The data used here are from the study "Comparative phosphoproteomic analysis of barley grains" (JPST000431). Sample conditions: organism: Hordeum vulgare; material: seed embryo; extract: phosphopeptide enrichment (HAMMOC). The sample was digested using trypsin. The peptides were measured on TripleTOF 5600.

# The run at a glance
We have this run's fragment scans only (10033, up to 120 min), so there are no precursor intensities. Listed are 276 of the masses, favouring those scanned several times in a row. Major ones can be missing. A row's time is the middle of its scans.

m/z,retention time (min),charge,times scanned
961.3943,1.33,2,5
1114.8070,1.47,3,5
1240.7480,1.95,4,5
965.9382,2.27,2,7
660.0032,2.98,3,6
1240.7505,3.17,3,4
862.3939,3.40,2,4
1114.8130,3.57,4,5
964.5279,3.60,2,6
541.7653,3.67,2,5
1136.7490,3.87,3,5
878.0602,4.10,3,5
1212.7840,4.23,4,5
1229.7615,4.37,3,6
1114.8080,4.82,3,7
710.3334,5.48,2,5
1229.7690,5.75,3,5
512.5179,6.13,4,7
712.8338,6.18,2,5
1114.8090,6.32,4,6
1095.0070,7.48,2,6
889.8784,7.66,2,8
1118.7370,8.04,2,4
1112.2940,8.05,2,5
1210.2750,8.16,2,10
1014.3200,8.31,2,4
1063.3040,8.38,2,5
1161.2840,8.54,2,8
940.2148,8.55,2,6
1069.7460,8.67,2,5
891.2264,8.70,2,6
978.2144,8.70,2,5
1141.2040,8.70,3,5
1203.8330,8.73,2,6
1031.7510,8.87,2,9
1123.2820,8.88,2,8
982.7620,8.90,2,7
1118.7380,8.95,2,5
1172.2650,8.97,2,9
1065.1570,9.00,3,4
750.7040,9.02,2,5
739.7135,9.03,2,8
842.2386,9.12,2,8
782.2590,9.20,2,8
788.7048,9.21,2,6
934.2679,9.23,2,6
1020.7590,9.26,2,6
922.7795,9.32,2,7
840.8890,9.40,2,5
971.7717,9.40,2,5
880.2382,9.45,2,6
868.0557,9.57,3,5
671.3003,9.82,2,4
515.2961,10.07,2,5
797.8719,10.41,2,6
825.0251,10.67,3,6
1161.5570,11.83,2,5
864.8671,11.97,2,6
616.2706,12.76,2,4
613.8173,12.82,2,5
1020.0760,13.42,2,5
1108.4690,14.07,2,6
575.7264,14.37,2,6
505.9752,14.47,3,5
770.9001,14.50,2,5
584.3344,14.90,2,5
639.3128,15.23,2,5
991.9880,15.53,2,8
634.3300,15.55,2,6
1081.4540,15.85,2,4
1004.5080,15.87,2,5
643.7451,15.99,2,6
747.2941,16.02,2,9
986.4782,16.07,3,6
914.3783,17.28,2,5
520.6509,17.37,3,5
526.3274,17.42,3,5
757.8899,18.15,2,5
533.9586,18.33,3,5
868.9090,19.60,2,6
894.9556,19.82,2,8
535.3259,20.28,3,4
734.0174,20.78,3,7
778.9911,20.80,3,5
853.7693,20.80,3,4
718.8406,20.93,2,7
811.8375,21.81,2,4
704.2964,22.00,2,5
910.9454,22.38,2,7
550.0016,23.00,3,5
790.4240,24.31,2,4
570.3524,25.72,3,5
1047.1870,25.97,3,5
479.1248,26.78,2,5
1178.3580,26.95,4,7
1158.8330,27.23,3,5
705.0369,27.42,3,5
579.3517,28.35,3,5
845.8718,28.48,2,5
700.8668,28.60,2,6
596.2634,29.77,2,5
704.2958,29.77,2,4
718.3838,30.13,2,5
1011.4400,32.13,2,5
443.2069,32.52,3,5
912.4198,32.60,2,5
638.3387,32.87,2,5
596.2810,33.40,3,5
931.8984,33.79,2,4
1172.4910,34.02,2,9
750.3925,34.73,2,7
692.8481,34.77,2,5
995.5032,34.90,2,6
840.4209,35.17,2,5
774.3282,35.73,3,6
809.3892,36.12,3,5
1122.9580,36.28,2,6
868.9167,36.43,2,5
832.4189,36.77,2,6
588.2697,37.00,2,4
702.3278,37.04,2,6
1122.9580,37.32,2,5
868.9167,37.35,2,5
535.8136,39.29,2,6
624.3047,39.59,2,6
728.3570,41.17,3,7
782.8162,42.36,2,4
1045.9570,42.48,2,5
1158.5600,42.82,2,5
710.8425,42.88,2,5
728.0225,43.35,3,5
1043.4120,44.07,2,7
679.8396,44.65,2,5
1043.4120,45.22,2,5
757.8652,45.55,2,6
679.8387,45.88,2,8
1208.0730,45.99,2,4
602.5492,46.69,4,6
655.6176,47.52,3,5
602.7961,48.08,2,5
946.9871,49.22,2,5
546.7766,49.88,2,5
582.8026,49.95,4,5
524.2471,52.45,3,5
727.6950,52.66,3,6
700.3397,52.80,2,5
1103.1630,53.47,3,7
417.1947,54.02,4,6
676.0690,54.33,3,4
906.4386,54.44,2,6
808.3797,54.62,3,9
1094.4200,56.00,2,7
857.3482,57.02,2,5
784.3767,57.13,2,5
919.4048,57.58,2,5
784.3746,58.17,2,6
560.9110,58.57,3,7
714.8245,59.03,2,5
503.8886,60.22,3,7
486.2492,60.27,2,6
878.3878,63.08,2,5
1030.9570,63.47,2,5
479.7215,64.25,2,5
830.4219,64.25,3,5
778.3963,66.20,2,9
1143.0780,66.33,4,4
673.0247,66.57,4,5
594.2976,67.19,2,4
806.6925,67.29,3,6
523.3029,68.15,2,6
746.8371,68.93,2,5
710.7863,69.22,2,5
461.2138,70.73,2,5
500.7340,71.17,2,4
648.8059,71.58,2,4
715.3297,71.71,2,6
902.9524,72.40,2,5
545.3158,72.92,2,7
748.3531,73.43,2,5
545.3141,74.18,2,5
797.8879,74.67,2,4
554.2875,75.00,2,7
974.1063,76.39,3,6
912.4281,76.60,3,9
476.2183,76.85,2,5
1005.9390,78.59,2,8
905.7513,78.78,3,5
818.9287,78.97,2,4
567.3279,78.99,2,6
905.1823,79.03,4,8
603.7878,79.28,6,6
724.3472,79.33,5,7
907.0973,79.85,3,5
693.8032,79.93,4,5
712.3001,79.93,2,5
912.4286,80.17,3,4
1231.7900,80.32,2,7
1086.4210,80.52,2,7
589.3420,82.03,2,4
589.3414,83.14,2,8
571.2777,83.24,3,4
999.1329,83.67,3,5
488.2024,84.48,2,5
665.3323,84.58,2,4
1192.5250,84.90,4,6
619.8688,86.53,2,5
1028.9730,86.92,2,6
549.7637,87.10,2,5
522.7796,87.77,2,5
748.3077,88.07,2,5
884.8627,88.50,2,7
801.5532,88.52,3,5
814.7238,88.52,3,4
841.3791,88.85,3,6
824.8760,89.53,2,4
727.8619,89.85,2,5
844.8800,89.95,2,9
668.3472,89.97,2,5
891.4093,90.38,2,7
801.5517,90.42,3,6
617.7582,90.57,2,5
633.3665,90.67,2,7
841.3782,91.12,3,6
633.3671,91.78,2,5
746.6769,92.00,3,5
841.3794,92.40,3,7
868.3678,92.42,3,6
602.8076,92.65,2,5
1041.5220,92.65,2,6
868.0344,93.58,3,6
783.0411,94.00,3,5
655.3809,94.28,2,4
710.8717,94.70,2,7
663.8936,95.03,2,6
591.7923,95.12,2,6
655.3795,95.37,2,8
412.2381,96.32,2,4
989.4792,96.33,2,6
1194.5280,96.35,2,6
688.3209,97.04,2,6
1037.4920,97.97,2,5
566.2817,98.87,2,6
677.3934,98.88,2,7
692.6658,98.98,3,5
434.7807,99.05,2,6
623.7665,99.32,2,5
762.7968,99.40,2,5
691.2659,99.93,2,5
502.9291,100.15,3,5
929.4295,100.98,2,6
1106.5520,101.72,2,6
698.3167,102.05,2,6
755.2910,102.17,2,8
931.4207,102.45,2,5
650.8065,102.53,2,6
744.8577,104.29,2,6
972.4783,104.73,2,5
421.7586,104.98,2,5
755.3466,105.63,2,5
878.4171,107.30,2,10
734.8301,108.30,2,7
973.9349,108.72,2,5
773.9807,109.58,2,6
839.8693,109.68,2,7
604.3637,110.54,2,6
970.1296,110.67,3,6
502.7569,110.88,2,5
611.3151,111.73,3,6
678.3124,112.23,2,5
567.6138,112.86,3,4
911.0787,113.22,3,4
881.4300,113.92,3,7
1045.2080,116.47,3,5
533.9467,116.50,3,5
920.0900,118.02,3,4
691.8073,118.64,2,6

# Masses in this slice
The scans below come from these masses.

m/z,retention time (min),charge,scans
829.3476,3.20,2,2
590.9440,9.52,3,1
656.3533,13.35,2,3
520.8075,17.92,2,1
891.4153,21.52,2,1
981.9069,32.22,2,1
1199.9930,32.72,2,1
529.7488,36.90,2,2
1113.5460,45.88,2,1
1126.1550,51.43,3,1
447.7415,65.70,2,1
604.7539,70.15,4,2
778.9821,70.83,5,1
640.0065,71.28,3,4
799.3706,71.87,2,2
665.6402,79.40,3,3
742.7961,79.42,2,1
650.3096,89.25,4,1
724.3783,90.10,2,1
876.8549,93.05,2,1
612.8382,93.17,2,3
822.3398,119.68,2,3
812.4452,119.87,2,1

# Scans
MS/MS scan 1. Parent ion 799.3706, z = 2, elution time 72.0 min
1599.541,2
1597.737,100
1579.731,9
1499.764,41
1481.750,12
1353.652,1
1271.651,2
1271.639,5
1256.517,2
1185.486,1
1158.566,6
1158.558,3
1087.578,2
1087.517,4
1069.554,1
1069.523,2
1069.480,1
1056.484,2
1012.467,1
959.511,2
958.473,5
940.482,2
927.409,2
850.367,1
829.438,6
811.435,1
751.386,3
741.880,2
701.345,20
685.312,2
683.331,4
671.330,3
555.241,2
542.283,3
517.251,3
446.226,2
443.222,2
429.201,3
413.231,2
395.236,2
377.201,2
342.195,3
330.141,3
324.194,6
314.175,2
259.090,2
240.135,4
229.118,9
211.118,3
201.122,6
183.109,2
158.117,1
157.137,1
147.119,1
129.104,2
Assignment: EVIAEEKPSAS(+79.97)TEK
Reliability: moderate, 80%
Runners-up: EVIAEEKPS(+79.97)ASTEK (very weak, 15%)
Ions assigned (first sequence):
1599.541,2 (?)
1597.737,100 (?)
1579.731,9 (?)
1499.764,41 (?)
1481.750,12 (?)
1353.652,1 (b13-H3PO4)
1271.651,2 (y12-H3PO4)
1271.639,5 (?)
1256.517,2 (y11)
1185.486,1 (y10)
1158.566,6 (y11-H3PO4)
1158.558,3 (?)
1087.578,2 (?)
1087.517,4 (y10-H3PO4)
1069.554,1 (?)
1069.523,2 (?)
1069.480,1 (?)
1056.484,2 (?)
1012.467,1 (?)
959.511,2 (?)
958.473,5 (y9-H3PO4)
940.482,2 (?)
927.409,2 (y8)
850.367,1 (?)
829.438,6 (y8-H3PO4)
811.435,1 (?)
751.386,3 (?)
741.880,2 (?)
701.345,20 (y7-H3PO4)
685.312,2 (y12^2)
683.331,4 (?)
671.330,3 (b6)
555.241,2 (?)
542.283,3 (b5)
517.251,3 (y5-H3PO4)
446.226,2 (y4-H3PO4)
443.222,2 (?)
429.201,3 (?)
413.231,2 (b4)
395.236,2 (b4-H2O)
377.201,2 (y3)
342.195,3 (b3)
330.141,3 (?)
324.194,6 (b3-H2O)
314.175,2 (?)
259.090,2 (?)
240.135,4 (?)
229.118,9 (b2)
211.118,3 (?)
201.122,6 (a2)
183.109,2 (?)
158.117,1 (?)
157.137,1 (?)
147.119,1 (?)
129.104,2 (?)

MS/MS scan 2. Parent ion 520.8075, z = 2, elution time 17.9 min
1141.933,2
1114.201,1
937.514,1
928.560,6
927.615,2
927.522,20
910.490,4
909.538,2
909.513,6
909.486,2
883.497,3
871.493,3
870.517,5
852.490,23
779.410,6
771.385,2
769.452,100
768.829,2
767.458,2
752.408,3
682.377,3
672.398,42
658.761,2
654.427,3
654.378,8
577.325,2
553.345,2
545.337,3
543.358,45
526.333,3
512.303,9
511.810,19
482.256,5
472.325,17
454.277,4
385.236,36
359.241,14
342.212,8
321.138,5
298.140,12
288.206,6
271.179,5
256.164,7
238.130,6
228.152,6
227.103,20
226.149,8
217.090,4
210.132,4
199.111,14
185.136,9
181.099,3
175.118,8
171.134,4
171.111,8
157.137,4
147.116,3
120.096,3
Assignment: IGTPEALALR
Reliability: very strong, 99%
Runners-up: none
Ions assigned:
1141.933,2 (?)
1114.201,1 (?)
937.514,1 (?)
928.560,6 (?)
927.615,2 (?)
927.522,20 (y9)
910.490,4 (y9-NH3)
909.538,2 (?)
909.513,6 (y9-H2O)
909.486,2 (?)
883.497,3 (?)
871.493,3 (?)
870.517,5 (y8)
852.490,23 (y8-H2O)
779.410,6 (?)
771.385,2 (?)
769.452,100 (y7)
768.829,2 (?)
767.458,2 (?)
752.408,3 (?)
682.377,3 (b7)
672.398,42 (y6)
658.761,2 (?)
654.427,3 (?)
654.378,8 (a7)
577.325,2 (?)
553.345,2 (?)
545.337,3 (?)
543.358,45 (y5)
526.333,3 (y5-NH3)
512.303,9 (parent-NH3^2)
511.810,19 (parent-H2O^2)
482.256,5 (int PEALA)
472.325,17 (y4)
454.277,4 (?)
385.236,36 (y7^2)
359.241,14 (y3)
342.212,8 (y3-NH3)
321.138,5 (?)
298.140,12 (int PEA)
288.206,6 (y2)
271.179,5 (y2-NH3)
256.164,7 (int ALA)
238.130,6 (?)
228.152,6 (?)
227.103,20 (int PE)
226.149,8 (?)
217.090,4 (?)
210.132,4 (?)
199.111,14 (?)
185.136,9 (?)
181.099,3 (?)
175.118,8 (y1)
171.134,4 (?)
171.111,8 (b2)
157.137,4 (?)
147.116,3 (?)
120.096,3 (?)

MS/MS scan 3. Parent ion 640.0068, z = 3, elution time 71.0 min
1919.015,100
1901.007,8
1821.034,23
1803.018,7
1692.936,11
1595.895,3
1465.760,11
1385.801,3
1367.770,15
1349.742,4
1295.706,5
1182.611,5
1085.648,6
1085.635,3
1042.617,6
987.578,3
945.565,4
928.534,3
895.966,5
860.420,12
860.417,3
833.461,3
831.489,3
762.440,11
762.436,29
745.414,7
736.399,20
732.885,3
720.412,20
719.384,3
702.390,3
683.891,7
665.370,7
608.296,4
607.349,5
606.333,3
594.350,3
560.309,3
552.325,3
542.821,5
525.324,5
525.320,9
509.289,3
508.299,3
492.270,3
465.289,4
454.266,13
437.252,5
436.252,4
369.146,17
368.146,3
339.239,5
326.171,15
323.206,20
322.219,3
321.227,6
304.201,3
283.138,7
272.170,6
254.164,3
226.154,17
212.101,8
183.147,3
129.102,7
Assignment: KPLDPNAPPKPAS(+79.97)PRPR
Reliability: very strong, 99%
Runners-up: none
Ions assigned:
1919.015,100 (?)
1901.007,8 (?)
1821.034,23 (?)
1803.018,7 (?)
1692.936,11 (?)
1595.895,3 (?)
1465.760,11 (?)
1385.801,3 (?)
1367.770,15 (?)
1349.742,4 (?)
1295.706,5 (b13-H3PO4)
1182.611,5 (y10)
1085.648,6 (?)
1085.635,3 (?)
1042.617,6 (?)
987.578,3 (y9-H3PO4)
945.565,4 (?)
928.534,3 (?)
895.966,5 (?)
860.420,12 (?)
860.417,3 (y7)
833.461,3 (b8)
831.489,3 (?)
762.440,11 (?)
762.436,29 (y7-H3PO4)
745.414,7 (?)
736.399,20 (b7)
732.885,3 (y13^2)
720.412,20 (?)
719.384,3 (b7-NH3)
702.390,3 (?)
683.891,7 (y13-H3PO4^2)
665.370,7 (b6)
608.296,4 (?)
607.349,5 (parent-H3PO4^3)
606.333,3 (?)
594.350,3 (y5-H3PO4)
560.309,3 (?)
552.325,3 (?)
542.821,5 (y10-H3PO4^2)
525.324,5 (y4)
525.320,9 (?)
509.289,3 (?)
508.299,3 (y4-NH3)
492.270,3 (?)
465.289,4 (?)
454.266,13 (b4)
437.252,5 (?)
436.252,4 (b4-H2O)
369.146,17 (?)
368.146,3 (?)
339.239,5 (b3)
326.171,15 (int PLD)
323.206,20 (int PPK)
322.219,3 (b3-NH3)
321.227,6 (b3-H2O)
304.201,3 (?)
283.138,7 (int PNA)
272.170,6 (y2)
254.164,3 (?)
226.154,17 (b2)
212.101,8 (?)
183.147,3 (?)
129.102,7 (?)

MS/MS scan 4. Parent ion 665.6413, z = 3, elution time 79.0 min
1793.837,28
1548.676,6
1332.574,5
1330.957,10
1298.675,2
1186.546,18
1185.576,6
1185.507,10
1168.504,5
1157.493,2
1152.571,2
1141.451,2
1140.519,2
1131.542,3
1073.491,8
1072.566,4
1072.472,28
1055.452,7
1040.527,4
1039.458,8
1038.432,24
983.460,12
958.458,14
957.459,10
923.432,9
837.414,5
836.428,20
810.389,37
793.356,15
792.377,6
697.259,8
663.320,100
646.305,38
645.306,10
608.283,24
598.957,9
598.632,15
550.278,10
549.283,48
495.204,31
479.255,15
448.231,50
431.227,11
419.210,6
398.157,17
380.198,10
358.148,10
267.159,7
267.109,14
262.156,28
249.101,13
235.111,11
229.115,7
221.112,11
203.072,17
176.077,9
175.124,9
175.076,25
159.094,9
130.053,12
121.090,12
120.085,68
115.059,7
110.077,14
Assignment: DSPMEHILDFFNTWSR
Reliability: very strong, 99%
Runners-up: none
Ions assigned:
1793.837,28 (?)
1548.676,6 (?)
1332.574,5 (b11)
1330.957,10 (?)
1298.675,2 (y10)
1186.546,18 (?)
1185.576,6 (y9)
1185.507,10 (b10)
1168.504,5 (?)
1157.493,2 (?)
1152.571,2 (?)
1141.451,2 (?)
1140.519,2 (?)
1131.542,3 (?)
1073.491,8 (?)
1072.566,4 (?)
1072.472,28 (y8)
1055.452,7 (y8-NH3)
1040.527,4 (?)
1039.458,8 (?)
1038.432,24 (?)
983.460,12 (?)
958.458,14 (?)
957.459,10 (y7)
923.432,9 (b8)
837.414,5 (?)
836.428,20 (?)
810.389,37 (y6)
793.356,15 (y6-NH3)
792.377,6 (y6-H2O)
697.259,8 (b6)
663.320,100 (y5)
646.305,38 (y5-NH3)
645.306,10 (y5-H2O)
608.283,24 (int PMEHI)
598.957,9 (?)
598.632,15 (?)
550.278,10 (?)
549.283,48 (y4)
495.204,31 (int PMEH)
479.255,15 (?)
448.231,50 (y3)
431.227,11 (?)
419.210,6 (?)
398.157,17 (?)
380.198,10 (?)
358.148,10 (?)
267.159,7 (?)
267.109,14 (int EH)
262.156,28 (y2)
249.101,13 (?)
235.111,11 (?)
229.115,7 (?)
221.112,11 (?)
203.072,17 (?)
176.077,9 (?)
175.124,9 (?)
175.076,25 (?)
159.094,9 (imm W)
130.053,12 (?)
121.090,12 (?)
120.085,68 (?)
115.059,7 (?)
110.077,14 (?)

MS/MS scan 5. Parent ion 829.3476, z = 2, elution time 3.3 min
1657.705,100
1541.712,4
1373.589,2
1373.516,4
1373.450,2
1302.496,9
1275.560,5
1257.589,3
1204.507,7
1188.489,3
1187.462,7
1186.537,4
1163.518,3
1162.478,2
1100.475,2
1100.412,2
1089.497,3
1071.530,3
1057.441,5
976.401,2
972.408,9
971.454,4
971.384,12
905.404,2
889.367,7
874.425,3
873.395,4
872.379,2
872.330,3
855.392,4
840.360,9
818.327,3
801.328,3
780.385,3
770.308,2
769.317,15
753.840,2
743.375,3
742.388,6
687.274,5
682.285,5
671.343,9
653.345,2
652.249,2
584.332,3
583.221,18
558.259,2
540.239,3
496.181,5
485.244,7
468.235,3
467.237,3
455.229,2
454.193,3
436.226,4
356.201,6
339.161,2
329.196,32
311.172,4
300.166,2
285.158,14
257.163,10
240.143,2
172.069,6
Assignment: GNIADSEMASVSS(+79.97)PGR
Reliability: very strong, 98%
Runners-up: none
Ions assigned:
1657.705,100 (?)
1541.712,4 (?)
1373.589,2 (?)
1373.516,4 (y13)
1373.450,2 (?)
1302.496,9 (y12)
1275.560,5 (y13-H3PO4)
1257.589,3 (?)
1204.507,7 (y12-H3PO4)
1188.489,3 (?)
1187.462,7 (y11)
1186.537,4 (?)
1163.518,3 (?)
1162.478,2 (b12)
1100.475,2 (?)
1100.412,2 (?)
1089.497,3 (y11-H3PO4)
1071.530,3 (?)
1057.441,5 (b11-H2O)
976.401,2 (b10)
972.408,9 (?)
971.454,4 (?)
971.384,12 (y9)
905.404,2 (?)
889.367,7 (b9)
874.425,3 (?)
873.395,4 (?)
872.379,2 (?)
872.330,3 (b9-NH3)
855.392,4 (?)
840.360,9 (y8)
818.327,3 (b8)
801.328,3 (?)
780.385,3 (?)
770.308,2 (?)
769.317,15 (y7)
753.840,2 (?)
743.375,3 (?)
742.388,6 (y8-H3PO4)
687.274,5 (y13^2)
682.285,5 (y6)
671.343,9 (y7-H3PO4)
653.345,2 (?)
652.249,2 (?)
584.332,3 (?)
583.221,18 (y5)
558.259,2 (b6)
540.239,3 (b6-H2O)
496.181,5 (y4)
485.244,7 (y5-H3PO4)
468.235,3 (?)
467.237,3 (?)
455.229,2 (?)
454.193,3 (b5-NH3)
436.226,4 (?)
356.201,6 (?)
339.161,2 (b4-NH3)
329.196,32 (y3)
311.172,4 (?)
300.166,2 (?)
285.158,14 (b3)
257.163,10 (a3)
240.143,2 (?)
172.069,6 (b2)

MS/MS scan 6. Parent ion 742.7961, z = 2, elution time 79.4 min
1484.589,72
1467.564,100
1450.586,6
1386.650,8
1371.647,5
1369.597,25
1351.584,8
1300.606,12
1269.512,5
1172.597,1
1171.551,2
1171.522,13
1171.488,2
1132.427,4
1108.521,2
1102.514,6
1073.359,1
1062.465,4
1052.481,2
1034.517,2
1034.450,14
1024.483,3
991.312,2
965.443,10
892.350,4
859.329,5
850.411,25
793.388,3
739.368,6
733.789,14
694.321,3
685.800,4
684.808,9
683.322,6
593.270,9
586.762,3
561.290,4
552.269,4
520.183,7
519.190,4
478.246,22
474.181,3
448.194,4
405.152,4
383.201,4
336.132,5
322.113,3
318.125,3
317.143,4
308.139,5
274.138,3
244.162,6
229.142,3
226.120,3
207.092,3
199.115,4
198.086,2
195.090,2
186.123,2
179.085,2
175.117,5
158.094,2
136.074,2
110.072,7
Assignment: QSHS(+79.97)DGSLDTMAR
Reliability: very strong, 99%
Runners-up: none
Ions assigned:
1484.589,72 (parent)
1467.564,100 (?)
1450.586,6 (?)
1386.650,8 (?)
1371.647,5 (?)
1369.597,25 (?)
1351.584,8 (?)
1300.606,12 (?)
1269.512,5 (y11)
1172.597,1 (?)
1171.551,2 (?)
1171.522,13 (y11-H3PO4)
1171.488,2 (?)
1132.427,4 (y10)
1108.521,2 (?)
1102.514,6 (?)
1073.359,1 (?)
1062.465,4 (?)
1052.481,2 (?)
1034.517,2 (?)
1034.450,14 (y10-H3PO4)
1024.483,3 (?)
991.312,2 (?)
965.443,10 (y9)
892.350,4 (?)
859.329,5 (?)
850.411,25 (y8)
793.388,3 (y7)
739.368,6 (?)
733.789,14 (parent-H2O^2)
694.321,3 (?)
685.800,4 (?)
684.808,9 (?)
683.322,6 (?)
593.270,9 (y5)
586.762,3 (?)
561.290,4 (?)
552.269,4 (?)
520.183,7 (?)
519.190,4 (?)
478.246,22 (y4)
474.181,3 (?)
448.194,4 (?)
405.152,4 (?)
383.201,4 (?)
336.132,5 (b3-NH3)
322.113,3 (?)
318.125,3 (?)
317.143,4 (?)
308.139,5 (?)
274.138,3 (?)
244.162,6 (?)
229.142,3 (?)
226.120,3 (?)
207.092,3 (?)
199.115,4 (?)
198.086,2 (b2-H2O)
195.090,2 (?)
186.123,2 (?)
179.085,2 (?)
175.117,5 (y1)
158.094,2 (y1-NH3)
136.074,2 (?)
110.072,7 (imm H)

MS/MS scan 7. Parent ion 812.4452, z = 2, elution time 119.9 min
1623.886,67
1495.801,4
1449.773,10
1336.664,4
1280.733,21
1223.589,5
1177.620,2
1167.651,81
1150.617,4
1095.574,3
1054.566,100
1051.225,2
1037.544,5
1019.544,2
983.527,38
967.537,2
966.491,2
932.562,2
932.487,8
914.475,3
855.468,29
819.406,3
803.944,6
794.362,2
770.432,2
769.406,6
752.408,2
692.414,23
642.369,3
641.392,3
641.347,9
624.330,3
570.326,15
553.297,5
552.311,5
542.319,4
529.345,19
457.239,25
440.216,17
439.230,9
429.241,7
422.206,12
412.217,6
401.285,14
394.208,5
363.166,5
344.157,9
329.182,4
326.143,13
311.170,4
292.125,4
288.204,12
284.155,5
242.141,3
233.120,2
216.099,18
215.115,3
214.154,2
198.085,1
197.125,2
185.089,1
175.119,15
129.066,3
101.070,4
Assignment: GASQIIAQYYQLIR
Reliability: very strong, 99%
Runners-up: none
Ions assigned:
1623.886,67 (parent)
1495.801,4 (y12)
1449.773,10 (b13)
1336.664,4 (b12)
1280.733,21 (y10)
1223.589,5 (b11)
1177.620,2 (?)
1167.651,81 (y9)
1150.617,4 (y9-NH3)
1095.574,3 (?)
1054.566,100 (y8)
1051.225,2 (?)
1037.544,5 (y8-NH3)
1019.544,2 (?)
983.527,38 (y7)
967.537,2 (?)
966.491,2 (y7-NH3)
932.562,2 (?)
932.487,8 (b9)
914.475,3 (b9-H2O)
855.468,29 (y6)
819.406,3 (?)
803.944,6 (parent-NH3^2)
794.362,2 (?)
770.432,2 (?)
769.406,6 (b8)
752.408,2 (?)
692.414,23 (y5)
642.369,3 (?)
641.392,3 (?)
641.347,9 (?)
624.330,3 (b7-NH3)
570.326,15 (b6)
553.297,5 (b6-NH3)
552.311,5 (b6-H2O)
542.319,4 (?)
529.345,19 (y4)
457.239,25 (b5)
440.216,17 (b5-NH3)
439.230,9 (b5-H2O)
429.241,7 (a5)
422.206,12 (?)
412.217,6 (?)
401.285,14 (y3)
394.208,5 (?)
363.166,5 (int AQY)
344.157,9 (b4)
329.182,4 (int SQI)
326.143,13 (b4-H2O)
311.170,4 (int SQI-H2O)
292.125,4 (?)
288.204,12 (y2)
284.155,5 (?)
242.141,3 (?)
233.120,2 (?)
216.099,18 (b3)
215.115,3 (?)
214.154,2 (?)
198.085,1 (b3-H2O)
197.125,2 (?)
185.089,1 (?)
175.119,15 (y1)
129.066,3 (b2)
101.070,4 (a2)

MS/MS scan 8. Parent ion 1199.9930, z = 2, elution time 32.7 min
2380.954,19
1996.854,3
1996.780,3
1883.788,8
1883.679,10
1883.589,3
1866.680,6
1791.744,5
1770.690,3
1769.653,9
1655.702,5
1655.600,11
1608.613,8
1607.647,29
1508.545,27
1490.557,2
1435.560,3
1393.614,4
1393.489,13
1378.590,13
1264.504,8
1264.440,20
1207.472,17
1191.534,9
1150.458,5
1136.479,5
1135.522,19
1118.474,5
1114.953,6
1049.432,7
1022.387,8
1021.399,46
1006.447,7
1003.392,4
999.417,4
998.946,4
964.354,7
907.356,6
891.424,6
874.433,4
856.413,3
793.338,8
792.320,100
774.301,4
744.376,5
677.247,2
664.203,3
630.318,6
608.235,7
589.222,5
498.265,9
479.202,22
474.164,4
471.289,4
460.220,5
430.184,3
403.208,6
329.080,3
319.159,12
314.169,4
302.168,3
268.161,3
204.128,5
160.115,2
Assignment: AVMTLNNFDEGGEGGDPSEC(+57.02)DGK
Reliability: very strong, 99%
Runners-up: none
Ions assigned:
2380.954,19 (?)
1996.854,3 (?)
1996.780,3 (y19)
1883.788,8 (?)
1883.679,10 (y18)
1883.589,3 (?)
1866.680,6 (y18-NH3)
1791.744,5 (b18)
1770.690,3 (?)
1769.653,9 (y17)
1655.702,5 (?)
1655.600,11 (y16)
1608.613,8 (?)
1607.647,29 (b16)
1508.545,27 (y15)
1490.557,2 (y15-H2O)
1435.560,3 (?)
1393.614,4 (?)
1393.489,13 (y14)
1378.590,13 (b13)
1264.504,8 (?)
1264.440,20 (?)
1207.472,17 (y12)
1191.534,9 (?)
1150.458,5 (?)
1136.479,5 (?)
1135.522,19 (b10)
1118.474,5 (b10-NH3)
1114.953,6 (y21^2)
1049.432,7 (y20^2)
1022.387,8 (?)
1021.399,46 (y10)
1006.447,7 (b9)
1003.392,4 (y10-H2O)
999.417,4 (?)
998.946,4 (?)
964.354,7 (y9)
907.356,6 (y8)
891.424,6 (b8)
874.433,4 (?)
856.413,3 (?)
793.338,8 (?)
792.320,100 (y7)
774.301,4 (y7-H2O)
744.376,5 (b7)
677.247,2 (y6-H2O)
664.203,3 (?)
630.318,6 (b6)
608.235,7 (y5)
589.222,5 (?)
498.265,9 (b5-H2O)
479.202,22 (?)
474.164,4 (int PSEC(+57.02))
471.289,4 (?)
460.220,5 (int MTLN)
430.184,3 (?)
403.208,6 (b4)
329.080,3 (?)
319.159,12 (y3)
314.169,4 (?)
302.168,3 (?)
268.161,3 (?)
204.128,5 (?)
160.115,2 (?)

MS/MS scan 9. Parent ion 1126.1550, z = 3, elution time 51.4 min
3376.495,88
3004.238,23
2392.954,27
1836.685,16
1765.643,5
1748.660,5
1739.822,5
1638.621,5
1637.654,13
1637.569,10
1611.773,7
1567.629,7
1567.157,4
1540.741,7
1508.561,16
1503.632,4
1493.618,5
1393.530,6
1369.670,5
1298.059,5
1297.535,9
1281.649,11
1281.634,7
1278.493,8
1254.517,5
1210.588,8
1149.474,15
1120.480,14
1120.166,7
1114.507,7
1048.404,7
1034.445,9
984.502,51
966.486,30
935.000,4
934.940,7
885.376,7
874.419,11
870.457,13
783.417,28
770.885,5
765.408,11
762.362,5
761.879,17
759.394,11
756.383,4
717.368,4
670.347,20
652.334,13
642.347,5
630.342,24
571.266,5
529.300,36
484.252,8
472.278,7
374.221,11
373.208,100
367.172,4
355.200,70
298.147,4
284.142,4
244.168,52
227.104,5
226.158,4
Assignment: APDLSSVISNPEASTAAQEDDEDC(+57.02)DETGVEPK
Reliability: very strong, 99%
Runners-up: none
Ions assigned:
3376.495,88 (?)
3004.238,23 (b29)
2392.954,27 (y22)
1836.685,16 (y16)
1765.643,5 (y15)
1748.660,5 (y15-NH3)
1739.822,5 (b18)
1638.621,5 (?)
1637.654,13 (?)
1637.569,10 (?)
1611.773,7 (b17)
1567.629,7 (?)
1567.157,4 (?)
1540.741,7 (b16)
1508.561,16 (y13)
1503.632,4 (?)
1493.618,5 (?)
1393.530,6 (y12)
1369.670,5 (?)
1298.059,5 (?)
1297.535,9 (y24^2)
1281.649,11 (?)
1281.634,7 (b13)
1278.493,8 (y11)
1254.517,5 (?)
1210.588,8 (b12)
1149.474,15 (y10)
1120.480,14 (parent-NH3^3)
1120.166,7 (parent-H2O^3)
1114.507,7 (?)
1048.404,7 (y19^2)
1034.445,9 (y9)
984.502,51 (b10)
966.486,30 (b10-H2O)
935.000,4 (?)
934.940,7 (?)
885.376,7 (?)
874.419,11 (y8)
870.457,13 (b9)
783.417,28 (b8)
770.885,5 (?)
765.408,11 (b8-H2O)
762.362,5 (?)
761.879,17 (?)
759.394,11 (y7)
756.383,4 (?)
717.368,4 (?)
670.347,20 (b7)
652.334,13 (b7-H2O)
642.347,5 (a7)
630.342,24 (y6)
571.266,5 (b6)
529.300,36 (y5)
484.252,8 (?)
472.278,7 (y4)
374.221,11 (?)
373.208,100 (y3)
367.172,4 (?)
355.200,70 (y3-H2O)
298.147,4 (?)
284.142,4 (?)
244.168,52 (y2)
227.104,5 (int PE)
226.158,4 (?)

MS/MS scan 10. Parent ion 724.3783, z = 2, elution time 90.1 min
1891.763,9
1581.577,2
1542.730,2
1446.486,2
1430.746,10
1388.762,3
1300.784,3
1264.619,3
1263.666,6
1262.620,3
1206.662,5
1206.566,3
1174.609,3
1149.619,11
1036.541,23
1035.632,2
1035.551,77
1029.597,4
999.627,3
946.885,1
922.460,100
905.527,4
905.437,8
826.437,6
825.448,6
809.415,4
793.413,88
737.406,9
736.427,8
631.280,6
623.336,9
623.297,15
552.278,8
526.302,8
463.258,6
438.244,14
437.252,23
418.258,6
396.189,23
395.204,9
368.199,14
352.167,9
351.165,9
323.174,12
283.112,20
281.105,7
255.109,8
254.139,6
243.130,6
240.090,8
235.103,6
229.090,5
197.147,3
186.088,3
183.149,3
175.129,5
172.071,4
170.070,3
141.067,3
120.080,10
Assignment: ANGGLIEGIADYVR
Reliability: very strong, 99%
Runners-up: none
Ions assigned:
1891.763,9 (?)
1581.577,2 (?)
1542.730,2 (?)
1446.486,2 (?)
1430.746,10 (?)
1388.762,3 (?)
1300.784,3 (?)
1264.619,3 (?)
1263.666,6 (?)
1262.620,3 (?)
1206.662,5 (?)
1206.566,3 (?)
1174.609,3 (?)
1149.619,11 (?)
1036.541,23 (?)
1035.632,2 (?)
1035.551,77 (y9)
1029.597,4 (?)
999.627,3 (?)
946.885,1 (?)
922.460,100 (y8)
905.527,4 (?)
905.437,8 (y8-NH3)
826.437,6 (?)
825.448,6 (b9)
809.415,4 (?)
793.413,88 (y7)
737.406,9 (?)
736.427,8 (?)
631.280,6 (?)
623.336,9 (y12-NH3^2)
623.297,15 (?)
552.278,8 (y4)
526.302,8 (b6)
463.258,6 (?)
438.244,14 (?)
437.252,23 (y3)
418.258,6 (?)
396.189,23 (b5-NH3)
395.204,9 (b5-H2O)
368.199,14 (?)
352.167,9 (?)
351.165,9 (?)
323.174,12 (?)
283.112,20 (?)
281.105,7 (?)
255.109,8 (?)
254.139,6 (?)
243.130,6 (?)
240.090,8 (?)
235.103,6 (?)
229.090,5 (?)
197.147,3 (?)
186.088,3 (b2)
183.149,3 (?)
175.129,5 (?)
172.071,4 (int NG)
170.070,3 (?)
141.067,3 (?)
120.080,10 (?)

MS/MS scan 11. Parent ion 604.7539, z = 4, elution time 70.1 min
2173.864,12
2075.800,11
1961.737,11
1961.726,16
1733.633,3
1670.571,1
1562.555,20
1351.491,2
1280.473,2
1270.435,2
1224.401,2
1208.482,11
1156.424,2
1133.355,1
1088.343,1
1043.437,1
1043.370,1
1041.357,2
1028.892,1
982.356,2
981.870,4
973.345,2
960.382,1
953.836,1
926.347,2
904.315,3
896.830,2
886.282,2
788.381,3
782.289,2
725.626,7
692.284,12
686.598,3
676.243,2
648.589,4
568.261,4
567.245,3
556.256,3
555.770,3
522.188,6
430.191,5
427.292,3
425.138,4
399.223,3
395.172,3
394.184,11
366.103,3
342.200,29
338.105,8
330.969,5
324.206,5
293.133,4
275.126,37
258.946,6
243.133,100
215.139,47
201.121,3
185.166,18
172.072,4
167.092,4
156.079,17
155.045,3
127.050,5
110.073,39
Assignment: LEVIGNGGNPDGHDDEDDHHHH
Reliability: very strong, 99%
Runners-up: none
Ions assigned:
2173.864,12 (y20)
2075.800,11 (?)
1961.737,11 (?)
1961.726,16 (y18)
1733.633,3 (y15)
1670.571,1 (?)
1562.555,20 (y13)
1351.491,2 (?)
1280.473,2 (?)
1270.435,2 (?)
1224.401,2 (?)
1208.482,11 (?)
1156.424,2 (y9)
1133.355,1 (?)
1088.343,1 (?)
1043.437,1 (?)
1043.370,1 (?)
1041.357,2 (y8)
1028.892,1 (y19-H2O^2)
982.356,2 (?)
981.870,4 (?)
973.345,2 (?)
960.382,1 (?)
953.836,1 (?)
926.347,2 (y7)
904.315,3 (?)
896.830,2 (?)
886.282,2 (?)
788.381,3 (?)
782.289,2 (?)
725.626,7 (?)
692.284,12 (y19^3)
686.598,3 (?)
676.243,2 (?)
648.589,4 (?)
568.261,4 (?)
567.245,3 (y4)
556.256,3 (?)
555.770,3 (?)
522.188,6 (?)
430.191,5 (y3)
427.292,3 (?)
425.138,4 (int DGHD)
399.223,3 (int EVIG)
395.172,3 (?)
394.184,11 (?)
366.103,3 (?)
342.200,29 (b3)
338.105,8 (?)
330.969,5 (?)
324.206,5 (?)
293.133,4 (y2)
275.126,37 (y2-H2O)
258.946,6 (?)
243.133,100 (b2)
215.139,47 (a2)
201.121,3 (?)
185.166,18 (?)
172.072,4 (int GN)
167.092,4 (?)
156.079,17 (y1)
155.045,3 (?)
127.050,5 (?)
110.073,39 (imm H)

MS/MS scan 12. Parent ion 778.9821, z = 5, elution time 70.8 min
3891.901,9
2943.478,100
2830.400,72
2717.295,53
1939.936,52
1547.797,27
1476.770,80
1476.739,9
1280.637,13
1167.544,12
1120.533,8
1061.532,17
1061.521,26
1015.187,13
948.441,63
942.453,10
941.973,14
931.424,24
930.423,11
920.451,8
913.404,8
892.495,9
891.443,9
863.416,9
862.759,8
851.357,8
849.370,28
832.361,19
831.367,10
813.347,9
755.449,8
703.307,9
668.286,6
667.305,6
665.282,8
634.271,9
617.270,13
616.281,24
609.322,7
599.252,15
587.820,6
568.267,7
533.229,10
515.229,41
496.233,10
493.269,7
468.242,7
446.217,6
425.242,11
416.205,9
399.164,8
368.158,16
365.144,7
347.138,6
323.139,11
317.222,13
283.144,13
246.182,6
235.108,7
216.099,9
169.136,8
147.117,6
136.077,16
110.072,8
Assignment: EAANFTSQVIIMNHPGQIGNGYAPVLDC(+57.02)HTSHIAVK as its M+1 isotope
Reliability: strong, 90%
Runners-up: none
Ions assigned:
3891.901,9 (?)
2943.478,100 (?)
2830.400,72 (?)
2717.295,53 (?)
1939.936,52 (?)
1547.797,27 (y14)
1476.770,80 (y13)
1476.739,9 (?)
1280.637,13 (y11)
1167.544,12 (y10)
1120.533,8 (?)
1061.532,17 (?)
1061.521,26 (b10)
1015.187,13 (?)
948.441,63 (b9)
942.453,10 (?)
941.973,14 (?)
931.424,24 (b9-NH3)
930.423,11 (b9-H2O)
920.451,8 (?)
913.404,8 (?)
892.495,9 (y8)
891.443,9 (?)
863.416,9 (?)
862.759,8 (?)
851.357,8 (?)
849.370,28 (b8)
832.361,19 (b8-NH3)
831.367,10 (b8-H2O)
813.347,9 (?)
755.449,8 (y7)
703.307,9 (b7-H2O)
668.286,6 (?)
667.305,6 (?)
665.282,8 (?)
634.271,9 (b6)
617.270,13 (?)
616.281,24 (b6-H2O)
609.322,7 (?)
599.252,15 (?)
587.820,6 (?)
568.267,7 (?)
533.229,10 (b5)
515.229,41 (b5-H2O)
496.233,10 (int IMNH)
493.269,7 (?)
468.242,7 (?)
446.217,6 (?)
425.242,11 (?)
416.205,9 (?)
399.164,8 (?)
368.158,16 (b4-H2O)
365.144,7 (?)
347.138,6 (?)
323.139,11 (?)
317.222,13 (y3)
283.144,13 (?)
246.182,6 (y2)
235.108,7 (int YA)
216.099,9 (int SQ)
169.136,8 (?)
147.117,6 (?)
136.077,16 (imm Y)
110.072,8 (imm H)

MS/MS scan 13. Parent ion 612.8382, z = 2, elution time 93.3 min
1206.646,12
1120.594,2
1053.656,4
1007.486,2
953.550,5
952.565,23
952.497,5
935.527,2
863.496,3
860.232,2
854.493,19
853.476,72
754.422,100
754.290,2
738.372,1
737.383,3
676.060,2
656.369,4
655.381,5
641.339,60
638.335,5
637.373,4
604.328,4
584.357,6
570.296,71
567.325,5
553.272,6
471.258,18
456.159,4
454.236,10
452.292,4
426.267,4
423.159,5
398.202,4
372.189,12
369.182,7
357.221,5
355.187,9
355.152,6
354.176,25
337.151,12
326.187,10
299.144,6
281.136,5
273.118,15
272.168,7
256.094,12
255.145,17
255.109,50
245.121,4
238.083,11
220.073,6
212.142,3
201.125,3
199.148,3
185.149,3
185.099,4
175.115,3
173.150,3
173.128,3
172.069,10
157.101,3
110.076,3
Assignment: NGTVVLAPSNPR
Reliability: very strong, 99%
Runners-up: none
Ions assigned:
1206.646,12 (?)
1120.594,2 (?)
1053.656,4 (?)
1007.486,2 (?)
953.550,5 (?)
952.565,23 (y9)
952.497,5 (?)
935.527,2 (y9-NH3)
863.496,3 (?)
860.232,2 (?)
854.493,19 (?)
853.476,72 (y8)
754.422,100 (y7)
754.290,2 (?)
738.372,1 (?)
737.383,3 (y7-NH3)
676.060,2 (?)
656.369,4 (?)
655.381,5 (b7)
641.339,60 (y6)
638.335,5 (?)
637.373,4 (b7-H2O)
604.328,4 (parent-NH3^2)
584.357,6 (?)
570.296,71 (y5)
567.325,5 (b6-NH3)
553.272,6 (y5-NH3)
471.258,18 (b5)
456.159,4 (?)
454.236,10 (b5-NH3)
452.292,4 (?)
426.267,4 (?)
423.159,5 (?)
398.202,4 (?)
372.189,12 (b4)
369.182,7 (y3-NH3)
357.221,5 (?)
355.187,9 (?)
355.152,6 (?)
354.176,25 (b4-H2O)
337.151,12 (?)
326.187,10 (?)
299.144,6 (?)
281.136,5 (?)
273.118,15 (b3)
272.168,7 (y2)
256.094,12 (b3-NH3)
255.145,17 (y2-NH3)
255.109,50 (b3-H2O)
245.121,4 (a3)
238.083,11 (?)
220.073,6 (?)
212.142,3 (?)
201.125,3 (int TV)
199.148,3 (?)
185.149,3 (?)
185.099,4 (?)
175.115,3 (?)
173.150,3 (?)
173.128,3 (int TV-CO)
172.069,10 (b2)
157.101,3 (?)
110.076,3 (?)

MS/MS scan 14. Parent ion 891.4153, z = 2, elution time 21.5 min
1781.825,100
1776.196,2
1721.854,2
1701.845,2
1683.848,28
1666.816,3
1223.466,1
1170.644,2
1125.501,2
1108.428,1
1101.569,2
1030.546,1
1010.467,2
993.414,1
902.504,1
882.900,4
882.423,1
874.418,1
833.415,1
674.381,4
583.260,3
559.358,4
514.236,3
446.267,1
Assignment: NRQDS(+79.97)AQLDDLSLAR
Reliability: very strong, 99%
Runners-up: none
Ions assigned:
1781.825,100 (?)
1776.196,2 (?)
1721.854,2 (?)
1701.845,2 (?)
1683.848,28 (?)
1666.816,3 (?)
1223.466,1 (b10)
1170.644,2 (?)
1125.501,2 (b10-H3PO4)
1108.428,1 (b9)
1101.569,2 (y10)
1030.546,1 (y9)
1010.467,2 (b9-H3PO4)
993.414,1 (b8)
902.504,1 (y8)
882.900,4 (parent-NH3^2)
882.423,1 (parent-H2O^2)
874.418,1 (?)
833.415,1 (?)
674.381,4 (y6)
583.260,3 (b5-H3PO4)
559.358,4 (y5)
514.236,3 (b4)
446.267,1 (y4)

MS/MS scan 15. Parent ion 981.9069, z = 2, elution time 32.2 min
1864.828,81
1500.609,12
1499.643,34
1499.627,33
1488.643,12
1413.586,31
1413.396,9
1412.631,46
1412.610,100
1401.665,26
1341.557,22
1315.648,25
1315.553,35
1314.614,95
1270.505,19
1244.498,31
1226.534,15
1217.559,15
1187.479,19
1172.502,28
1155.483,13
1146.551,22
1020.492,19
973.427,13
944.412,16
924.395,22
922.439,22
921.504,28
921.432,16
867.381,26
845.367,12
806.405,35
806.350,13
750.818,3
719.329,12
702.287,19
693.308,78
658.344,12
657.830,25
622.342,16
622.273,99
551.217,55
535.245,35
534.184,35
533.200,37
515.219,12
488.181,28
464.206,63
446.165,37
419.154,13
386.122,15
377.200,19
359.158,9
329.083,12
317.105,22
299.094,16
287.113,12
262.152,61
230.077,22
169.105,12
Assignment: DNSFSPAGS(+79.97)VDLASASDSR
Reliability: very strong, 99%
Runners-up: none
Ions assigned:
1864.828,81 (?)
1500.609,12 (?)
1499.643,34 (y15)
1499.627,33 (b15)
1488.643,12 (b16-H3PO4)
1413.586,31 (?)
1413.396,9 (?)
1412.631,46 (?)
1412.610,100 (y14)
1401.665,26 (y15-H3PO4)
1341.557,22 (b13)
1315.648,25 (?)
1315.553,35 (y13)
1314.614,95 (y14-H3PO4)
1270.505,19 (b12)
1244.498,31 (y12)
1226.534,15 (?)
1217.559,15 (y13-H3PO4)
1187.479,19 (y11)
1172.502,28 (b12-H3PO4)
1155.483,13 (?)
1146.551,22 (y12-H3PO4)
1020.492,19 (y10)
973.427,13 (?)
944.412,16 (b10-H3PO4)
924.395,22 (y18^2)
922.439,22 (?)
921.504,28 (?)
921.432,16 (y9)
867.381,26 (y17^2)
845.367,12 (?)
806.405,35 (y8)
806.350,13 (?)
750.818,3 (?)
719.329,12 (?)
702.287,19 (?)
693.308,78 (y7)
658.344,12 (?)
657.830,25 (y14-H3PO4^2)
622.342,16 (?)
622.273,99 (y6)
551.217,55 (b5)
535.245,35 (y5)
534.184,35 (b5-NH3)
533.200,37 (b5-H2O)
515.219,12 (?)
488.181,28 (?)
464.206,63 (y4)
446.165,37 (b4-H2O)
419.154,13 (?)
386.122,15 (?)
377.200,19 (?)
359.158,9 (?)
329.083,12 (?)
317.105,22 (b3)
299.094,16 (b3-H2O)
287.113,12 (?)
262.152,61 (y2)
230.077,22 (b2)
169.105,12 (?)

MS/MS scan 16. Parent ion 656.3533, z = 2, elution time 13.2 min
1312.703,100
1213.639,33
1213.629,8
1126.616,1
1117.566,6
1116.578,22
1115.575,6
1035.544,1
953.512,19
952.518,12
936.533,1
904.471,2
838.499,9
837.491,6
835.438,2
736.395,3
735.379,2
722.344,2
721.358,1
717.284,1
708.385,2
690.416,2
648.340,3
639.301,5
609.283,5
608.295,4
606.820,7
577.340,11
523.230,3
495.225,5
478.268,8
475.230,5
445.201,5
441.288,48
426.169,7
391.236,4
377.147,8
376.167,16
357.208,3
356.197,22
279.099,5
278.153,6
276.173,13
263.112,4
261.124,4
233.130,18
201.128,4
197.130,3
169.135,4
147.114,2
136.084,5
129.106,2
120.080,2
Assignment: VPYDFLVSLMK
Reliability: very strong, 99%
Runners-up: none
Ions assigned:
1312.703,100 (?)
1213.639,33 (?)
1213.629,8 (?)
1126.616,1 (?)
1117.566,6 (?)
1116.578,22 (?)
1115.575,6 (y9)
1035.544,1 (?)
953.512,19 (?)
952.518,12 (y8)
936.533,1 (?)
904.471,2 (?)
838.499,9 (?)
837.491,6 (y7)
835.438,2 (?)
736.395,3 (?)
735.379,2 (b6)
722.344,2 (?)
721.358,1 (?)
717.284,1 (?)
708.385,2 (?)
690.416,2 (y6)
648.340,3 (?)
639.301,5 (?)
609.283,5 (?)
608.295,4 (?)
606.820,7 (y10^2)
577.340,11 (y5)
523.230,3 (?)
495.225,5 (?)
478.268,8 (y4)
475.230,5 (?)
445.201,5 (?)
441.288,48 (?)
426.169,7 (?)
391.236,4 (y3)
377.147,8 (?)
376.167,16 (?)
357.208,3 (?)
356.197,22 (?)
279.099,5 (?)
278.153,6 (y2)
276.173,13 (?)
263.112,4 (?)
261.124,4 (y2-NH3)
233.130,18 (?)
201.128,4 (?)
197.130,3 (b2)
169.135,4 (a2)
147.114,2 (y1)
136.084,5 (?)
129.106,2 (?)
120.080,2 (imm F)

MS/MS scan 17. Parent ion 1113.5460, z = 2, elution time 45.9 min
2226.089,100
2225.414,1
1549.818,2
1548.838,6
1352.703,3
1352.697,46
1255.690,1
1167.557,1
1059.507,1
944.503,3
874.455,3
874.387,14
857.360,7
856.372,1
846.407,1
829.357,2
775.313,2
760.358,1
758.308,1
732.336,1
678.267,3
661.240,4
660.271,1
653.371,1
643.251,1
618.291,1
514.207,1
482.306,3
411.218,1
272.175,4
Assignment: VDEYGNPVPPVDQYGNPIPR
Reliability: strong, 90%
Runners-up: none
Ions assigned:
2226.089,100 (?)
2225.414,1 (?)
1549.818,2 (?)
1548.838,6 (y14)
1352.703,3 (?)
1352.697,46 (y12)
1255.690,1 (?)
1167.557,1 (b11)
1059.507,1 (y9)
944.503,3 (y8)
874.455,3 (?)
874.387,14 (b8)
857.360,7 (b8-NH3)
856.372,1 (b8-H2O)
846.407,1 (?)
829.357,2 (?)
775.313,2 (b7)
760.358,1 (?)
758.308,1 (b7-NH3)
732.336,1 (?)
678.267,3 (b6)
661.240,4 (b6-NH3)
660.271,1 (b6-H2O)
653.371,1 (y6)
643.251,1 (?)
618.291,1 (?)
514.207,1 (?)
482.306,3 (y4)
411.218,1 (?)
272.175,4 (y2)

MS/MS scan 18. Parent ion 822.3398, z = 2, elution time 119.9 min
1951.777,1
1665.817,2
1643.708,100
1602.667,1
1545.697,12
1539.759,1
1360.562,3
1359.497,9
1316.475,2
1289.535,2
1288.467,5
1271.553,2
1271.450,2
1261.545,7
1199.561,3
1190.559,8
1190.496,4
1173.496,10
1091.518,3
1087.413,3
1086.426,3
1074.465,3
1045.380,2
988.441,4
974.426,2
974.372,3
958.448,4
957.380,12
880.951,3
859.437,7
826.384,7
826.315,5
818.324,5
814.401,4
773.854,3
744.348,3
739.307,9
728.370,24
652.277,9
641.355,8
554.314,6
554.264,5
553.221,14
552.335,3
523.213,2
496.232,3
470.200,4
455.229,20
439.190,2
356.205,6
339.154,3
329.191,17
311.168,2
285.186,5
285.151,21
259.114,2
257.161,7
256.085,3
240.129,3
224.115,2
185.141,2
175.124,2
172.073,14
Assignment: GNLADSEMSSVGS(+79.97)PGR
Reliability: very strong, 99%
Runners-up: none
Ions assigned:
1951.777,1 (?)
1665.817,2 (?)
1643.708,100 (?)
1602.667,1 (?)
1545.697,12 (?)
1539.759,1 (?)
1360.562,3 (?)
1359.497,9 (y13)
1316.475,2 (?)
1289.535,2 (?)
1288.467,5 (y12)
1271.553,2 (?)
1271.450,2 (y12-NH3)
1261.545,7 (y13-H3PO4)
1199.561,3 (?)
1190.559,8 (?)
1190.496,4 (y12-H3PO4)
1173.496,10 (?)
1091.518,3 (?)
1087.413,3 (?)
1086.426,3 (y10)
1074.465,3 (?)
1045.380,2 (?)
988.441,4 (y10-H3PO4)
974.426,2 (?)
974.372,3 (b10-H2O)
958.448,4 (?)
957.380,12 (y9)
880.951,3 (?)
859.437,7 (?)
826.384,7 (?)
826.315,5 (?)
818.324,5 (b8)
814.401,4 (?)
773.854,3 (?)
744.348,3 (?)
739.307,9 (y7)
728.370,24 (y8-H3PO4)
652.277,9 (y6)
641.355,8 (?)
554.314,6 (y6-H3PO4)
554.264,5 (?)
553.221,14 (y5)
552.335,3 (?)
523.213,2 (?)
496.232,3 (?)
470.200,4 (y9-H2O^2)
455.229,20 (y5-H3PO4)
439.190,2 (?)
356.205,6 (?)
339.154,3 (?)
329.191,17 (y3)
311.168,2 (?)
285.186,5 (?)
285.151,21 (b3)
259.114,2 (?)
257.161,7 (a3)
256.085,3 (?)
240.129,3 (?)
224.115,2 (?)
185.141,2 (?)
175.124,2 (?)
172.073,14 (b2)

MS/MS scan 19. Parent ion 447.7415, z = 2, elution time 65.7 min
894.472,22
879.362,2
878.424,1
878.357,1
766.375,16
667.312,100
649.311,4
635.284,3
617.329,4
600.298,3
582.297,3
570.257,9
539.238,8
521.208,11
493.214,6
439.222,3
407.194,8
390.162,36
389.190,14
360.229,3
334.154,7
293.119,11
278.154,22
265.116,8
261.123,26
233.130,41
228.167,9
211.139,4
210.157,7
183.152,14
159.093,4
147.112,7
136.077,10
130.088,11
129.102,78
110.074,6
Assignment: KVPYEMK
Reliability: very strong, 99%
Runners-up: none
Ions assigned:
894.472,22 (parent)
879.362,2 (?)
878.424,1 (?)
878.357,1 (?)
766.375,16 (y6)
667.312,100 (y5)
649.311,4 (y5-H2O)
635.284,3 (?)
617.329,4 (b5)
600.298,3 (b5-NH3)
582.297,3 (?)
570.257,9 (y4)
539.238,8 (?)
521.208,11 (int PYEM)
493.214,6 (?)
439.222,3 (parent-NH3^2)
407.194,8 (y3)
390.162,36 (y3-NH3)
389.190,14 (y3-H2O)
360.229,3 (?)
334.154,7 (y5^2)
293.119,11 (?)
278.154,22 (y2)
265.116,8 (?)
261.123,26 (y2-NH3)
233.130,41 (?)
228.167,9 (b2)
211.139,4 (?)
210.157,7 (b2-H2O)
183.152,14 (?)
159.093,4 (?)
147.112,7 (y1)
136.077,10 (imm Y)
130.088,11 (y1-NH3)
129.102,78 (y1-H2O)
110.074,6 (?)

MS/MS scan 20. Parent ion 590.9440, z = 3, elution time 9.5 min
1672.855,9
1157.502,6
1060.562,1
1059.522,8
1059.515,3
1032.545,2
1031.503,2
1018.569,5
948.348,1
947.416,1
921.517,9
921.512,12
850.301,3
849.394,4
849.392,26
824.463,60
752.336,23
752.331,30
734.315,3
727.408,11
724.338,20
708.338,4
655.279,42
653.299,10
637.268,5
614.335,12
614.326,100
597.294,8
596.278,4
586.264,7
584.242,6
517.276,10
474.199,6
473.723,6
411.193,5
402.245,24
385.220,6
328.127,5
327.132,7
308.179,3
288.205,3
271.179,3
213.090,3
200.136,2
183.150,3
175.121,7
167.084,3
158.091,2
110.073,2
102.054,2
Assignment: AGERGDS(+79.97)PPPLPDNLR
Reliability: very strong, 99%
Runners-up: none
Ions assigned:
1672.855,9 (?)
1157.502,6 (b11)
1060.562,1 (?)
1059.522,8 (b11-H3PO4)
1059.515,3 (?)
1032.545,2 (?)
1031.503,2 (?)
1018.569,5 (y9)
948.348,1 (?)
947.416,1 (?)
921.517,9 (y8)
921.512,12 (?)
850.301,3 (b8)
849.394,4 (?)
849.392,26 (b9-H3PO4)
824.463,60 (y7)
752.336,23 (?)
752.331,30 (b8-H3PO4)
734.315,3 (?)
727.408,11 (y6)
724.338,20 (?)
708.338,4 (?)
655.279,42 (b7-H3PO4)
653.299,10 (?)
637.268,5 (?)
614.335,12 (?)
614.326,100 (y5)
597.294,8 (y5-NH3)
596.278,4 (?)
586.264,7 (b6)
584.242,6 (?)
517.276,10 (y4)
474.199,6 (?)
473.723,6 (b10-H3PO4^2)
411.193,5 (?)
402.245,24 (y3)
385.220,6 (y3-NH3)
328.127,5 (?)
327.132,7 (int PDN)
308.179,3 (?)
288.205,3 (y2)
271.179,3 (y2-NH3)
213.090,3 (?)
200.136,2 (?)
183.150,3 (?)
175.121,7 (y1)
167.084,3 (?)
158.091,2 (y1-NH3)
110.073,2 (?)
102.054,2 (imm E)

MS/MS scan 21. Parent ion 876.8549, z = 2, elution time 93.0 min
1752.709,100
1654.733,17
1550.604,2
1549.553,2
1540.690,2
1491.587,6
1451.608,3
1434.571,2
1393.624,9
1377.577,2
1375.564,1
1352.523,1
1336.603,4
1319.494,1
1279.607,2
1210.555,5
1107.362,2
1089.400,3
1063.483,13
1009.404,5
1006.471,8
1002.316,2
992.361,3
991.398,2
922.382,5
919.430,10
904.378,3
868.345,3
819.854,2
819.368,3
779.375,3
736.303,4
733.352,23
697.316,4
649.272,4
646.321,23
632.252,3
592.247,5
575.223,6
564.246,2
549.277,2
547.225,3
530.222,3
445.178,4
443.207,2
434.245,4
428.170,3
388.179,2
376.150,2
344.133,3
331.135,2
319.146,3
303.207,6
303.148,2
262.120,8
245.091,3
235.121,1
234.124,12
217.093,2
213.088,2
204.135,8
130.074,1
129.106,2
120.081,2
Assignment: NFGGS(+79.97)FGSWSPDMVGK
Reliability: very strong, 99%
Runners-up: none
Ions assigned:
1752.709,100 (parent)
1654.733,17 (?)
1550.604,2 (?)
1549.553,2 (b14)
1540.690,2 (y15-H3PO4)
1491.587,6 (y14)
1451.608,3 (b14-H3PO4)
1434.571,2 (y13)
1393.624,9 (y14-H3PO4)
1377.577,2 (y12)
1375.564,1 (?)
1352.523,1 (b13-H3PO4)
1336.603,4 (y13-H3PO4)
1319.494,1 (b12)
1279.607,2 (?)
1210.555,5 (y11)
1107.362,2 (?)
1089.400,3 (b10-H2O)
1063.483,13 (y10)
1009.404,5 (b10-H3PO4)
1006.471,8 (y9)
1002.316,2 (?)
992.361,3 (?)
991.398,2 (?)
922.382,5 (b9-H3PO4)
919.430,10 (y8)
904.378,3 (?)
868.345,3 (parent-NH3^2)
819.854,2 (?)
819.368,3 (?)
779.375,3 (?)
736.303,4 (b8-H3PO4)
733.352,23 (y7)
697.316,4 (y14-H3PO4^2)
649.272,4 (b7-H3PO4)
646.321,23 (y6)
632.252,3 (?)
592.247,5 (b6-H3PO4)
575.223,6 (?)
564.246,2 (?)
549.277,2 (y5)
547.225,3 (?)
530.222,3 (?)
445.178,4 (b5-H3PO4)
443.207,2 (?)
434.245,4 (y4)
428.170,3 (?)
388.179,2 (?)
376.150,2 (?)
344.133,3 (?)
331.135,2 (?)
319.146,3 (b3)
303.207,6 (y3)
303.148,2 (?)
262.120,8 (b2)
245.091,3 (b2-NH3)
235.121,1 (?)
234.124,12 (a2)
217.093,2 (?)
213.088,2 (int PD)
204.135,8 (y2)
130.074,1 (?)
129.106,2 (?)
120.081,2 (imm F)

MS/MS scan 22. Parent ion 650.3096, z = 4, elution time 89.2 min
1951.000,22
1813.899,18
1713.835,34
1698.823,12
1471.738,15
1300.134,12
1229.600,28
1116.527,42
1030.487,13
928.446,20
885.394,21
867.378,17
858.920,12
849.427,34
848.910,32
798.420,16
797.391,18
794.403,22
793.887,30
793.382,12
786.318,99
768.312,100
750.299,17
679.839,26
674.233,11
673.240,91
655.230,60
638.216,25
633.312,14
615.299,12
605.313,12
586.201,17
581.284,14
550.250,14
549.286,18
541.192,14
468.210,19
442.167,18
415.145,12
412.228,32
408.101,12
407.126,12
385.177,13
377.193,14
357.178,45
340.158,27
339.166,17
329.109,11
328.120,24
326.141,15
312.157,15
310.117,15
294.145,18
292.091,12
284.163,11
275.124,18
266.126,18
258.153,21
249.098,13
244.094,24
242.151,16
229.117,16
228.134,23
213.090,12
Assignment: NPDDSGSIVQDLQISTMFTHHQK
Reliability: strong, 95%
Runners-up: none
Ions assigned:
1951.000,22 (?)
1813.899,18 (?)
1713.835,34 (y14)
1698.823,12 (?)
1471.738,15 (?)
1300.134,12 (?)
1229.600,28 (y10)
1116.527,42 (y9)
1030.487,13 (?)
928.446,20 (y7)
885.394,21 (b9)
867.378,17 (b9-H2O)
858.920,12 (?)
849.427,34 (?)
848.910,32 (y14-NH3^2)
798.420,16 (?)
797.391,18 (y6)
794.403,22 (?)
793.887,30 (?)
793.382,12 (y13^2)
786.318,99 (b8)
768.312,100 (b8-H2O)
750.299,17 (?)
679.839,26 (?)
674.233,11 (?)
673.240,91 (b7)
655.230,60 (b7-H2O)
638.216,25 (?)
633.312,14 (y5-NH3)
615.299,12 (y10^2)
605.313,12 (?)
586.201,17 (b6)
581.284,14 (?)
550.250,14 (y9-NH3^2)
549.286,18 (y4)
541.192,14 (?)
468.210,19 (?)
442.167,18 (?)
415.145,12 (int PDDS)
412.228,32 (y3)
408.101,12 (?)
407.126,12 (?)
385.177,13 (?)
377.193,14 (?)
357.178,45 (int QDL)
340.158,27 (?)
339.166,17 (?)
329.109,11 (?)
328.120,24 (?)
326.141,15 (?)
312.157,15 (?)
310.117,15 (?)
294.145,18 (?)
292.091,12 (?)
284.163,11 (?)
275.124,18 (int HH)
266.126,18 (?)
258.153,21 (?)
249.098,13 (?)
244.094,24 (?)
242.151,16 (?)
229.117,16 (int DL)
228.134,23 (int VQ)
213.090,12 (?)

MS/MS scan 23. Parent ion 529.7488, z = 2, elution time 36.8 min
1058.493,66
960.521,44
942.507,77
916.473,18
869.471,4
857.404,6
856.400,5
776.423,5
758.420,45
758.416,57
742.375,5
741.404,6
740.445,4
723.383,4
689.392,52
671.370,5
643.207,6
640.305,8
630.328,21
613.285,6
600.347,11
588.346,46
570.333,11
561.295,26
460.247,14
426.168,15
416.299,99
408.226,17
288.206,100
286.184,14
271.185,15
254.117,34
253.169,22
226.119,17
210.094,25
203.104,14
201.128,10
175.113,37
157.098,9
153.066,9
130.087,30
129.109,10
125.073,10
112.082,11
Assignment: TTS(+79.97)TGDLRK
Reliability: strong, 95%
Runners-up: none
Ions assigned:
1058.493,66 (parent)
960.521,44 (?)
942.507,77 (?)
916.473,18 (?)
869.471,4 (?)
857.404,6 (?)
856.400,5 (y7)
776.423,5 (?)
758.420,45 (?)
758.416,57 (y7-H3PO4)
742.375,5 (?)
741.404,6 (?)
740.445,4 (?)
723.383,4 (?)
689.392,52 (y6)
671.370,5 (?)
643.207,6 (b6)
640.305,8 (?)
630.328,21 (?)
613.285,6 (?)
600.347,11 (?)
588.346,46 (y5)
570.333,11 (y5-H2O)
561.295,26 (?)
460.247,14 (?)
426.168,15 (?)
416.299,99 (y3)
408.226,17 (?)
288.206,100 (?)
286.184,14 (y2-NH3)
271.185,15 (?)
254.117,34 (?)
253.169,22 (?)
226.119,17 (?)
210.094,25 (?)
203.104,14 (b2)
201.128,10 (?)
175.113,37 (?)
157.098,9 (?)
153.066,9 (?)
130.087,30 (y1-NH3)
129.109,10 (?)
125.073,10 (?)
112.082,11 (?)

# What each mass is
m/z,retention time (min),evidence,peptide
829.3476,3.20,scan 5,GNIADSEMASVSS(+79.97)PGR
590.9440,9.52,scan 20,AGERGDS(+79.97)PPPLPDNLR
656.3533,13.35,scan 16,VPYDFLVSLMK
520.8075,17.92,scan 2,IGTPEALALR
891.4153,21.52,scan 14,NRQDS(+79.97)AQLDDLSLAR
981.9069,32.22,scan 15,DNSFSPAGS(+79.97)VDLASASDSR
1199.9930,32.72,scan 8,AVMTLNNFDEGGEGGDPSEC(+57.02)DGK
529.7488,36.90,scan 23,TTS(+79.97)TGDLRK
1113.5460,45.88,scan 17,VDEYGNPVPPVDQYGNPIPR
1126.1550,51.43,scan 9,APDLSSVISNPEASTAAQEDDEDC(+57.02)DETGVEPK
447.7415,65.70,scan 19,KVPYEMK
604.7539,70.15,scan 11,LEVIGNGGNPDGHDDEDDHHHH
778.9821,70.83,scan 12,EAANFTSQVIIMNHPGQIGNGYAPVLDC(+57.02)HTSHIAVK as its M+1 isotope
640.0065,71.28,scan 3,KPLDPNAPPKPAS(+79.97)PRPR
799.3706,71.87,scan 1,EVIAEEKPSAS(+79.97)TEK (site uncertain)
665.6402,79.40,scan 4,DSPMEHILDFFNTWSR
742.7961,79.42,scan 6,QSHS(+79.97)DGSLDTMAR
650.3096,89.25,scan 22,NPDDSGSIVQDLQISTMFTHHQK
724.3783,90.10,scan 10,ANGGLIEGIADYVR
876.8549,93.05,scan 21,NFGGS(+79.97)FGSWSPDMVGK
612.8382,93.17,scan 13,NGTVVLAPSNPR
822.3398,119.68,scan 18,GNLADSEMSSVGS(+79.97)PGR
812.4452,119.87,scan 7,GASQIIAQYYQLIR